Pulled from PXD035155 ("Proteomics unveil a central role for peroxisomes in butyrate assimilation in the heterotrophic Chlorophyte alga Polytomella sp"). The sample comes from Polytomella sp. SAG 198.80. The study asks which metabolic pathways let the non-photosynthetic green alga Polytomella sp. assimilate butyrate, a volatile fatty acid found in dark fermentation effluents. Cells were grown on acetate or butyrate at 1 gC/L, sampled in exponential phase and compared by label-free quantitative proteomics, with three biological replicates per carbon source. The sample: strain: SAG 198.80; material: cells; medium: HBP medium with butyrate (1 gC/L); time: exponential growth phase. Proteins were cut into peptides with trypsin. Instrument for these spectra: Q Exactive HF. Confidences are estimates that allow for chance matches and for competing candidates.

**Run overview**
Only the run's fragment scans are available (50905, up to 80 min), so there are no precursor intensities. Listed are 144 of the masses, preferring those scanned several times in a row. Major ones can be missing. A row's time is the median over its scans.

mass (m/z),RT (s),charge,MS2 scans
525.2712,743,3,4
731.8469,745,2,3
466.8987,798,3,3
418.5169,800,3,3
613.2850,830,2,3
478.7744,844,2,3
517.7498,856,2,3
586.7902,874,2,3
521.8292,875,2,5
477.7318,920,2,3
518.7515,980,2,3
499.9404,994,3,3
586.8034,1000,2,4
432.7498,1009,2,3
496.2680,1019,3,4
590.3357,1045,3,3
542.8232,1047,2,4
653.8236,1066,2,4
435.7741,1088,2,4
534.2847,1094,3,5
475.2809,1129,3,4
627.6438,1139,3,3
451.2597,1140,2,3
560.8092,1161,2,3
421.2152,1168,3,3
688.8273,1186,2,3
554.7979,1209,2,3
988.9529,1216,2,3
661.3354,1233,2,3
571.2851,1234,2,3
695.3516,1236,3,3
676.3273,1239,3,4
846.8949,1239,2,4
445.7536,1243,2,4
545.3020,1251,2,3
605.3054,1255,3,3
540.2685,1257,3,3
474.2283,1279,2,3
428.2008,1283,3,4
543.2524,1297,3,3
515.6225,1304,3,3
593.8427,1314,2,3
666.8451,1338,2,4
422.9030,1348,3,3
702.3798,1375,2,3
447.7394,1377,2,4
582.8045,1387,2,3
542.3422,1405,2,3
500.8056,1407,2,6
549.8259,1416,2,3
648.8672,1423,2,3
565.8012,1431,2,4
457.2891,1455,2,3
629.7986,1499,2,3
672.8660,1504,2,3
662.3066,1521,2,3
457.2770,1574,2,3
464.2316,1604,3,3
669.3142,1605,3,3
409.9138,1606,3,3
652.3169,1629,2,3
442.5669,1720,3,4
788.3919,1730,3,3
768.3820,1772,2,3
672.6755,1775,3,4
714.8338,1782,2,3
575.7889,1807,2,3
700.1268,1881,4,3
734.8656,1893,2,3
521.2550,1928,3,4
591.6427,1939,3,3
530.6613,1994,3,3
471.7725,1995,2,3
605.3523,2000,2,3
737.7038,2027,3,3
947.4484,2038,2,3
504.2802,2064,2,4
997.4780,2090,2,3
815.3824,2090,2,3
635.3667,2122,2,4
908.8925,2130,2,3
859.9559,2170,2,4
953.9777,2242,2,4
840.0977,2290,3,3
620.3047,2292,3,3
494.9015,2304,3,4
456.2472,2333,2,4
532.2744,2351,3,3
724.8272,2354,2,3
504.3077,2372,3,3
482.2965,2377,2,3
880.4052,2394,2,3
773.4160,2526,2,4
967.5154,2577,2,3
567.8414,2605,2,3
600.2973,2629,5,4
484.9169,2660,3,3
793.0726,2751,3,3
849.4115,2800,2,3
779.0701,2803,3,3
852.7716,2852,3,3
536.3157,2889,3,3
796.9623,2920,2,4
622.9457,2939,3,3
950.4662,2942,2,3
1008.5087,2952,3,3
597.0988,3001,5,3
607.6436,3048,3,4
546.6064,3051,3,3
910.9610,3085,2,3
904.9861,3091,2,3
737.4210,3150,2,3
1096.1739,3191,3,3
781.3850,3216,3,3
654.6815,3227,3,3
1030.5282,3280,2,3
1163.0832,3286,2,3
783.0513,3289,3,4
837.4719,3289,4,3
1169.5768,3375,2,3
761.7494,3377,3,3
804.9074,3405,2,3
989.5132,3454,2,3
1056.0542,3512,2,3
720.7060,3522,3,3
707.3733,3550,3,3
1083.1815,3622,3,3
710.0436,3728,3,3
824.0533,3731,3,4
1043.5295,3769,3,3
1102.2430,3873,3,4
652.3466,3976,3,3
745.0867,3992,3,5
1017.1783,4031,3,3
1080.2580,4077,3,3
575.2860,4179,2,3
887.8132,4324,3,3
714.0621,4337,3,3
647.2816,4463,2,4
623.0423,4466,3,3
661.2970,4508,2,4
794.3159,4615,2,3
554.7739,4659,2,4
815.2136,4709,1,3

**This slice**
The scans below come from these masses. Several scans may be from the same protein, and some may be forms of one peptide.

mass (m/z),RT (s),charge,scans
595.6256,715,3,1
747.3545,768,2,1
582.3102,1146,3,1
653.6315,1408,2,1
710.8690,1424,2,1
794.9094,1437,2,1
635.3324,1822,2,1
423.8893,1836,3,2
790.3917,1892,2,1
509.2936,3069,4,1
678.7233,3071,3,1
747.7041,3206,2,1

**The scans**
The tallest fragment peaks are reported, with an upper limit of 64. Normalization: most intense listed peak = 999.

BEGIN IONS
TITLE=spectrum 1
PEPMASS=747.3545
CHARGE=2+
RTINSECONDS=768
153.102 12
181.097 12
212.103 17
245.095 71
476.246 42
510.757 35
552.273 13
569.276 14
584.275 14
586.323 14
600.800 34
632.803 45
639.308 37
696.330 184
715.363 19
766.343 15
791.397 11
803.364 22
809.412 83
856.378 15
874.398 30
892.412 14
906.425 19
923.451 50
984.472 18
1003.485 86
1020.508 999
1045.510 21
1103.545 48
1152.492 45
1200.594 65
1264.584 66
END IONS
Hits:
#1 GTAPM[Oxidation]PNIGYGSNAK - 99%
Source protein: 60S ribosomal protein L32 (PPAR00522_LOCUS6170, A0A7S0UUS7, Polytomella parva)
Ions assigned: b3-H2O 212.103; int(PM[Oxidation]) 245.095; y5 476.246; y10^2+ 510.757; y11-CH4SO^2+ 552.273; int(PM[Oxidation]PNI) 569.276; y11^2+ 584.275; y12-CH4SO^2+ 600.800; y12^2+ 632.803; y6 639.308; y7 696.330; y8-H2O 791.397; y8 809.412; y9-NH3 906.425; y9 923.451; y10-NH3 1003.485; y10 1020.508; y11-CH4SO 1103.545; y12-CH4SO 1200.594; y12 1264.584

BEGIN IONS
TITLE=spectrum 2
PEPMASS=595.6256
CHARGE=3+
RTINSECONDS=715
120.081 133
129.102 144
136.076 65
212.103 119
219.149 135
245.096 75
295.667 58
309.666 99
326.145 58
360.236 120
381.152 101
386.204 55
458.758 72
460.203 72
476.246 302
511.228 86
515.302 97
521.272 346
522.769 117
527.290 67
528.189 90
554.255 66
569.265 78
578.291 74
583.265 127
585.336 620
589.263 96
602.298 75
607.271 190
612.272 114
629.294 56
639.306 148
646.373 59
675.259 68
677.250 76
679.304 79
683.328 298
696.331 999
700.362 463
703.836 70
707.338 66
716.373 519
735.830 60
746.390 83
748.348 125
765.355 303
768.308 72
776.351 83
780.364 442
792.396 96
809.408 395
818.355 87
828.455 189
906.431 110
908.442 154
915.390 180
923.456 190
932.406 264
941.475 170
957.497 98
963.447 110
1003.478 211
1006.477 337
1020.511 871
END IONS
Relative to scan 1, this peptide measures about 291.16 Da heavier. The peaks in common include that scan's y5, y6, y7, y8, y9 and y10.
Hits:
#1 YKGTAPM[Oxidation]PNIGYGSNAK - 99%
Source protein: 60S ribosomal protein L32 (PPAR00522_LOCUS6170, A0A7S0UUS7, Polytomella parva)
Ions assigned: y1-H2O 129.102; imm(Y) 136.076; b6^2+ 309.666; y5 476.246; b5 521.272; y6 639.306; y7-NH3 679.304; y7 696.331; b7 765.355; y8 809.408; y9-NH3 906.431; y9 923.456; y10-NH3 1003.478; y10 1020.511

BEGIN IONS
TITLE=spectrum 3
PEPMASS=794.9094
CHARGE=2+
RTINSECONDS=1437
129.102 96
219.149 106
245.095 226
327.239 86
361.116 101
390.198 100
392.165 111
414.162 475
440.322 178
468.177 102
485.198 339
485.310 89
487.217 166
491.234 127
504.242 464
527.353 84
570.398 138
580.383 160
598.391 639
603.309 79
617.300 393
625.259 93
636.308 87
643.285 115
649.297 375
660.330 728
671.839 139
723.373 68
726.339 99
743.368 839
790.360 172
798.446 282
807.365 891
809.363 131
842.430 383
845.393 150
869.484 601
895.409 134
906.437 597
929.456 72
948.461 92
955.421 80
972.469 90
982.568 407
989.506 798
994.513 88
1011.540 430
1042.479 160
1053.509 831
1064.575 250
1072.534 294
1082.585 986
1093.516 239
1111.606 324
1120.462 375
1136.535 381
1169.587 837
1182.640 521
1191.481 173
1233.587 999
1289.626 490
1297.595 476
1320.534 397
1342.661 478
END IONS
Hits:
#1 VFC[Carbamidomethyl]AEIAHNVSTLK - 90%
Source protein: 60S ribosomal protein L32 (PPAR00522_LOCUS6170, A0A7S0UUS7, Polytomella parva)
Ions assigned: y1-H2O 129.102; a2 219.149; y12^2+ 671.839; y7 798.446; y8 869.484; y9 982.568; b9 1042.479; y10 1111.606; y11 1182.640; y12 1342.661
Probable co-eluting peptide: KVVISAPSNDAPM[Oxidation]FVM[Oxidation]GVNNEK, 3+, precursor 793.73. Ions: b3 327.239; y3 390.198; b4 440.322; y4 504.242; b5 527.353; b6 598.391; y5 603.309; y6 660.330; y7 807.365; y8 906.437; b10 1011.540; b11 1082.585; y11 1297.595

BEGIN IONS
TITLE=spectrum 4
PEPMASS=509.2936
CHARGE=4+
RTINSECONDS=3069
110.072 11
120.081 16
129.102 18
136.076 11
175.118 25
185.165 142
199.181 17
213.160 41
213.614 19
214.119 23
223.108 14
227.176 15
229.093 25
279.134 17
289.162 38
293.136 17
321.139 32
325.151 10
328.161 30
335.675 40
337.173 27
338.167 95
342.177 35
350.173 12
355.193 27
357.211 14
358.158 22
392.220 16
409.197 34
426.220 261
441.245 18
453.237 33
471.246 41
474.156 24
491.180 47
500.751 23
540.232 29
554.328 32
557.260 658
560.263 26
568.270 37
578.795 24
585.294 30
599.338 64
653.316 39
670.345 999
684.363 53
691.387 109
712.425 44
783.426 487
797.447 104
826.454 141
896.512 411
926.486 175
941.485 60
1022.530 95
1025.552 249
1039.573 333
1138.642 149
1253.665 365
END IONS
Hits:
#1 VLVNNLKDLELLLMHNR - 99%
Source protein: 60S ribosomal protein L32 (PPAR00522_LOCUS6170, A0A7S0UUS7, Polytomella parva)
Ions assigned: imm(H) 110.072; y1 175.118; a2 185.165; int(LL-CO) 199.181; b2 213.160; y3^2+ 213.614; int(VN) 214.119; int(LL) 227.176; int(NN) 229.093; y4^2+ 279.134; y2 289.162; int(VNN) 328.161; y5^2+ 335.675; int(NNL) 342.177; int(LKD) 357.211; int(DLE) 358.158; y6^2+ 392.220; y3-NH3 409.197; y3 426.220; int(LVNN) 441.245; int(DLEL) 471.246; y4-NH3 540.232; y4 557.260; y5-NH3 653.316; y5 670.345; y11^2+ 691.387; y6 783.426; b8 896.512; y8 1025.552; b10 1138.642; y10 1253.665

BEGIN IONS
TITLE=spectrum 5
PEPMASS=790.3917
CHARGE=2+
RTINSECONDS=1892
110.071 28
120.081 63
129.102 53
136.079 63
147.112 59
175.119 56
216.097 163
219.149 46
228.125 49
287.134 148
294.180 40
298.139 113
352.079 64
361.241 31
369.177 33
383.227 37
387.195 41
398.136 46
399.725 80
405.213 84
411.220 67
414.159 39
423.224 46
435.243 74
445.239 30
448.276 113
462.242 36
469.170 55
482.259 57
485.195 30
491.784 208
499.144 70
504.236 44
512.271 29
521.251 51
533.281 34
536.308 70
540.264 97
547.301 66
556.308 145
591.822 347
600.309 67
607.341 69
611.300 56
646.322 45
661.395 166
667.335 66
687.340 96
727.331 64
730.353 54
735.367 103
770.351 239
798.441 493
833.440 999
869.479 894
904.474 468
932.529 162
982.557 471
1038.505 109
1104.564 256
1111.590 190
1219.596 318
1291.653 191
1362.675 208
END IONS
Relative to scan 3, this peptide measures about 9.04 Da lighter. Recurring here: that scan's y7, y8, y9 and y10.
Hits:
#1 VFC[Trioxidation]AEIAHNVSTLK - 85%
Source protein: 60S ribosomal protein L32 (PPAR00522_LOCUS6170, A0A7S0UUS7, Polytomella parva)
Ions assigned: imm(H) 110.071; imm(F) 120.081; y1-H2O 129.102; y1 147.112; a2 219.149; int(C[Trioxidation]AE) 352.079; y3 361.241; b3 398.136; y7^2+ 399.725; y8^2+ 435.243; y4 448.276; b4 469.170; y9^2+ 491.784; int(FC[Trioxidation]AE) 499.144; y10-H2O^2+ 547.301; y10^2+ 556.308; y11^2+ 591.822; y6 661.395; y7 798.441; y8 869.479; y9 982.557; y10 1111.590

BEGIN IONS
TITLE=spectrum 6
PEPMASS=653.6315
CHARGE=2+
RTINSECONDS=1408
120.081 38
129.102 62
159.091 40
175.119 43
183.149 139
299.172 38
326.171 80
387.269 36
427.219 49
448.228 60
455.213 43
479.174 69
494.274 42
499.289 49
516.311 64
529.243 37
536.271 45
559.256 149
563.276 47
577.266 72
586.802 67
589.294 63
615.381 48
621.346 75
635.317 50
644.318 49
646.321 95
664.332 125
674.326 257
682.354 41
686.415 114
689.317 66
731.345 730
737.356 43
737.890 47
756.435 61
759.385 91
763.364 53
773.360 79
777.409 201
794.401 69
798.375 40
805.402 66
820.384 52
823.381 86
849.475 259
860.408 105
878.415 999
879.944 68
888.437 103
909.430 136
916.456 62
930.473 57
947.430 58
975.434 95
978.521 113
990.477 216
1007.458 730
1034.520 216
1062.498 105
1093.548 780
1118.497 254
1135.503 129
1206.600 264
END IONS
Hits: unassigned

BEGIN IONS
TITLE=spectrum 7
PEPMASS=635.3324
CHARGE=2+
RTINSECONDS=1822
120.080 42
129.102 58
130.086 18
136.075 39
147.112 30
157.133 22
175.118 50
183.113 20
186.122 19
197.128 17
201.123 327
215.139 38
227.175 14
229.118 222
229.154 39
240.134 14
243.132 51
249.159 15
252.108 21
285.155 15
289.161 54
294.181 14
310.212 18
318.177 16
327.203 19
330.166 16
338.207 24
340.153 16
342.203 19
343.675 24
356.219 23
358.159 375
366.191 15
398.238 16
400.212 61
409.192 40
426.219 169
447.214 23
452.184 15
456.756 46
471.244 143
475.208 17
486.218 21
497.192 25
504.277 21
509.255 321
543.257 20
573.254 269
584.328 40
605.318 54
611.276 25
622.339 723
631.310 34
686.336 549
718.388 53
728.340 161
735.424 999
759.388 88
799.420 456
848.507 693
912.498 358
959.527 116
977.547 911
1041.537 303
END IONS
Relative to scan 4, this peptide measures about 764.50 Da lighter. The peaks in common include that scan's y1, y2 and y3.
Hits:
#1 DLELLLM[Oxidation]HNR - 99%
Source protein: 60S ribosomal protein L32 (PPAR00522_LOCUS6170, A0A7S0UUS7, Polytomella parva)
Ions assigned: y1 175.118; a2 201.123; int(LE-CO) 215.139; int(LL) 227.175; b2 229.118; int(LE) 243.132; int(HN) 252.108; y2 289.161; a3 330.166; int(LEL-H2O) 338.207; b3-H2O 340.153; y5^2+ 343.675; int(LEL) 356.219; b3 358.159; y6^2+ 400.212; y3-NH3 409.192; y3 426.219; y7^2+ 456.756; b4 471.244; y4-CH4SO 509.255; y4 573.254; b5 584.328; y5-CH4SO 622.339; y5 686.336; y6-CH4SO 735.424; y6 799.420; y7-CH4SO 848.507; y7 912.498; y8-CH4SO 977.547; y8 1041.537

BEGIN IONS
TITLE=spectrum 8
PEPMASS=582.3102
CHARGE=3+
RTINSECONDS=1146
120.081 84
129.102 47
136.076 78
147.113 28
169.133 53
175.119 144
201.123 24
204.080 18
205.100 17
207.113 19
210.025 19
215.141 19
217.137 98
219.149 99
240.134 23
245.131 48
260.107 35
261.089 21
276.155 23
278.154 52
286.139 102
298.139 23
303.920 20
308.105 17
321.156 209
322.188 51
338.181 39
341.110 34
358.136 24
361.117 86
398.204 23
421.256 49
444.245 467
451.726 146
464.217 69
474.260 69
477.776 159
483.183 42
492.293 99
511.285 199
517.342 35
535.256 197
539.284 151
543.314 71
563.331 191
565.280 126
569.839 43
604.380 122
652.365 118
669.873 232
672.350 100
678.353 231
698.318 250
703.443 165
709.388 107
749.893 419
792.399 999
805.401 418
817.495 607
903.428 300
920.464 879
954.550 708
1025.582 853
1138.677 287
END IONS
Relative to scan 3, the neutral mass is about 156.10 Da heavier. Shifted by that mass, divided by the ion's charge: scan 3's y7 to 954.550 (y8 here), y8 to 1025.582 (y9 here), y9 to 1138.677 (y10 here), y12^2+ to 749.893 (y13^2+ here).
Hits:
#1 VFC[Carbamidomethyl]AEIAHNVSTLKR - 99%
Source protein: 60S ribosomal protein L32 (PPAR00522_LOCUS6170, A0A7S0UUS7, Polytomella parva)
Ions assigned: imm(F) 120.081; y1 175.119; a2 219.149; int(C[Carbamidomethyl]AE) 361.117; y8^2+ 477.776; y4 517.342; y10^2+ 569.839; y5 604.380; y12^2+ 669.873; y6 703.443; y13^2+ 749.893; y7 817.495; y8 954.550; y9 1025.582; y10 1138.677
Probable co-eluting peptide: IMQNDAAVFR, 2+, precursor 582.80. Ions: b2 245.131; y2 322.188; y3 421.256; y4 492.293; y5 563.331; y6 678.353; y7 792.399; y8 920.464

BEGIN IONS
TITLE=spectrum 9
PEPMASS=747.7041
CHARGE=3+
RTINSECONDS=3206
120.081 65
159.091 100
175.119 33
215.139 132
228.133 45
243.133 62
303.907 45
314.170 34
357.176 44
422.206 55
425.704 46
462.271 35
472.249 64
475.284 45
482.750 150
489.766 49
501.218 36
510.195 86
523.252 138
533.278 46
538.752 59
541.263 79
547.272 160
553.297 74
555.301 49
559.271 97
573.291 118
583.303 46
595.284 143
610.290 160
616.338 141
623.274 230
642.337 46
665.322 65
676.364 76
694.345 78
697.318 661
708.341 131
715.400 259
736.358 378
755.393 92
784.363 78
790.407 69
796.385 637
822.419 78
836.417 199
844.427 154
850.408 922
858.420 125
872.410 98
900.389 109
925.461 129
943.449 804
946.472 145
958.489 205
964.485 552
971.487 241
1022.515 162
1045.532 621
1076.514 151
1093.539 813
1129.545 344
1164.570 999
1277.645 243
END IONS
Hits:
#1 SALGTEPVVEQWFVSSTGSMK with an M+1 precursor - 90%
Source protein: Glutamine amidotransferase type-2 domain-containing protein (PPAR00522_LOCUS19650, A0A7S0VRE8, Polytomella parva)
Ions assigned: imm(F) 120.081; imm(W) 159.091; int(VEQ) 357.176; y4 422.206; y5 523.252; b6-H2O 541.263; int(PVVEQ) 553.297; b6 559.271; y6 610.290; y7 697.318; b8 755.393; y8 796.385; y9 943.449

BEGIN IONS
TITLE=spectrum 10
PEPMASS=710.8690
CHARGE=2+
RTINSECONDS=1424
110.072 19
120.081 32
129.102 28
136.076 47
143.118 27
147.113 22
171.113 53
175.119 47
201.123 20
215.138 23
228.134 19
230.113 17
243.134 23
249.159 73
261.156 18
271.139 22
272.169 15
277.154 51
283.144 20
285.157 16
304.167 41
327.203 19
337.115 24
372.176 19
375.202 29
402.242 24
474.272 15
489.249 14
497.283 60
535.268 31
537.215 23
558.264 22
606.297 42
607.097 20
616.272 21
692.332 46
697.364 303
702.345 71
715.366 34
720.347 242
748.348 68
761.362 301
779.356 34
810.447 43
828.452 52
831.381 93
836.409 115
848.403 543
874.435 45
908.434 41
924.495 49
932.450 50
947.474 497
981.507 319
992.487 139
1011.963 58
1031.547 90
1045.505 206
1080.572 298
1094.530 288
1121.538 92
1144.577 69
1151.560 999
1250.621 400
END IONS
Hits:
#1 AVVGFVQNAQMTR - 99%
Source protein: FAD-binding FR-type domain-containing protein (PPAR00522_LOCUS19663, A0A7S0VKP8, Polytomella parva)
Ions assigned: imm(F) 120.081; a2 143.118; b2 171.113; y1 175.119; int(VQ) 228.134; int(VGF) 304.167; b4 327.203; int(FVQ) 375.202; b5 474.272; int(FVQN) 489.249; y4 535.268; y5 606.297; y6 720.347; y7-NH3 831.381; y7 848.403; y8 947.474; y9 1094.530; y10 1151.560; y11 1250.621

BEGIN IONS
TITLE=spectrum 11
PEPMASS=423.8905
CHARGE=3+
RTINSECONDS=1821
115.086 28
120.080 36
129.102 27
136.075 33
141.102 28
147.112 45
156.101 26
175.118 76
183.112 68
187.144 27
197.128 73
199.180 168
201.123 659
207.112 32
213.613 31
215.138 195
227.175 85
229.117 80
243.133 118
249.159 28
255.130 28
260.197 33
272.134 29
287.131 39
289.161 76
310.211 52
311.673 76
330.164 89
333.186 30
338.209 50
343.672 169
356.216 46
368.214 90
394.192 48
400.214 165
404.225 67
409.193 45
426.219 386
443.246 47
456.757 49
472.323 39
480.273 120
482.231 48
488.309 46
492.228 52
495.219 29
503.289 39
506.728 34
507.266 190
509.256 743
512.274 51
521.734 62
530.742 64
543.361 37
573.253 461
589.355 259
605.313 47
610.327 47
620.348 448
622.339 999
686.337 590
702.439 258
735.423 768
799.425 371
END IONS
Same neutral mass as scan 7, in a different charge state and at about the same time. Shared peaks include scan 7's y2, y3, y4, y5, y5^2+, y6, y6^2+ and y7^2+.
Hits:
#1 DLELLLM[Oxidation]HNR - 99%
Source protein: 60S ribosomal protein L32 (PPAR00522_LOCUS6170, A0A7S0UUS7, Polytomella parva)
Ions assigned: y1 175.118; a2 201.123; y3^2+ 213.613; b2 229.117; y4-CH4SO^2+ 255.130; y2-NH3 272.134; y4^2+ 287.131; y2 289.161; y5-CH4SO^2+ 311.673; a3 330.164; int(LEL-H2O) 338.209; y5^2+ 343.672; int(LEL) 356.216; y6-CH4SO^2+ 368.214; y6^2+ 400.214; y3-NH3 409.193; y3 426.219; y7^2+ 456.757; y4-CH4SO 509.256; y8-H2O^2+ 512.274; y4 573.253; y5-CH4SO 622.339; y5 686.337; y6-CH4SO 735.423; y6 799.425

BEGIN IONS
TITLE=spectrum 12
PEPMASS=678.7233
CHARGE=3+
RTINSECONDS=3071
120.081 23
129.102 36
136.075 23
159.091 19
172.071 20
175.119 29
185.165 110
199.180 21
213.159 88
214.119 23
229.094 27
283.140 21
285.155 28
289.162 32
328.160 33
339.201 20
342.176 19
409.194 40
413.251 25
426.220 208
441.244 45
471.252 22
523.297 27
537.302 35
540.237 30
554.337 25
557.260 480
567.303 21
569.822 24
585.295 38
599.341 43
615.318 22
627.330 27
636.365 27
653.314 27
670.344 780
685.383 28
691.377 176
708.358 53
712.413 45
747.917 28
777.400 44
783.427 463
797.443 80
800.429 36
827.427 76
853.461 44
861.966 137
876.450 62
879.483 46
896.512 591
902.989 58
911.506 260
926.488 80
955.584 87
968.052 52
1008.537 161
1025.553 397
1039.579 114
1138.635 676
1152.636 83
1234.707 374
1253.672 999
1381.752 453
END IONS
The same neutral mass as scan 4, at another charge and at about the same time. The peaks in common include scan 4's y2, y3, y4, y5, y6, y8, y10 and y11^2+.
Hits:
#1 VLVNNLKDLELLLMHNR - 99%
Source protein: 60S ribosomal protein L32 (PPAR00522_LOCUS6170, A0A7S0UUS7, Polytomella parva)
Ions assigned: y1 175.119; a2 185.165; b2 213.159; int(VN) 214.119; int(NN) 229.094; y2 289.162; int(VNN) 328.160; int(NNL) 342.176; y3-NH3 409.194; y3 426.220; int(LVNN) 441.244; int(NLKD) 471.252; b5-NH3 523.297; y4-NH3 540.237; y4 557.260; b10^2+ 569.822; y10^2+ 627.330; b6-NH3 636.365; y5-NH3 653.314; y5 670.344; y11^2+ 691.377; y12^2+ 747.917; y6 783.427; y14-NH3^2+ 853.461; y14^2+ 861.966; b8-NH3 879.483; b8 896.512; y15-NH3^2+ 902.989; y15^2+ 911.506; y16^2+ 968.052; y8-NH3 1008.537; y8 1025.553; b10 1138.635; b11-NH3 1234.707; y10 1253.672; y11 1381.752

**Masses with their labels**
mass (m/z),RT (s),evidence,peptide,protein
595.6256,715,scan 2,YKGTAPM[Oxidation]PNIGYGSNAK,60S ribosomal protein L32 (A0A7S0UUS7)
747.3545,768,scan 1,GTAPM[Oxidation]PNIGYGSNAK,60S ribosomal protein L32 (A0A7S0UUS7)
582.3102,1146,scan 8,VFC[Carbamidomethyl]AEIAHNVSTLKR,60S ribosomal protein L32 (A0A7S0UUS7)
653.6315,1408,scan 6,unknown,-
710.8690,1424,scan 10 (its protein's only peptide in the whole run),AVVGFVQNAQMTR,FAD-binding FR-type domain-containing protein (A0A7S0VKP8) (rests on one peptide)
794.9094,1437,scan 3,VFC[Carbamidomethyl]AEIAHNVSTLK,60S ribosomal protein L32 (A0A7S0UUS7)
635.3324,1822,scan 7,DLELLLM[Oxidation]HNR,60S ribosomal protein L32 (A0A7S0UUS7)
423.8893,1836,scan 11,DLELLLM[Oxidation]HNR,60S ribosomal protein L32 (A0A7S0UUS7)
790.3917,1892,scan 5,VFC[Trioxidation]AEIAHNVSTLK,60S ribosomal protein L32 (A0A7S0UUS7)
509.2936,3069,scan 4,VLVNNLKDLELLLMHNR,60S ribosomal protein L32 (A0A7S0UUS7)
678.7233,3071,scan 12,VLVNNLKDLELLLMHNR,60S ribosomal protein L32 (A0A7S0UUS7)
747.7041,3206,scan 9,SALGTEPVVEQWFVSSTGSMK with an M+1 precursor,Glutamine amidotransferase type-2 domain-containing protein (A0A7S0VRE8)

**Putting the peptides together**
- Scans 1, 2, 3, 4, 5, 7, 8, 11 and 12: 6 peptides of 60S ribosomal protein L32 (PPAR00522_LOCUS6170, A0A7S0UUS7, Polytomella parva). These scans cover residues 47-63 and 75-106 of its 133 residues.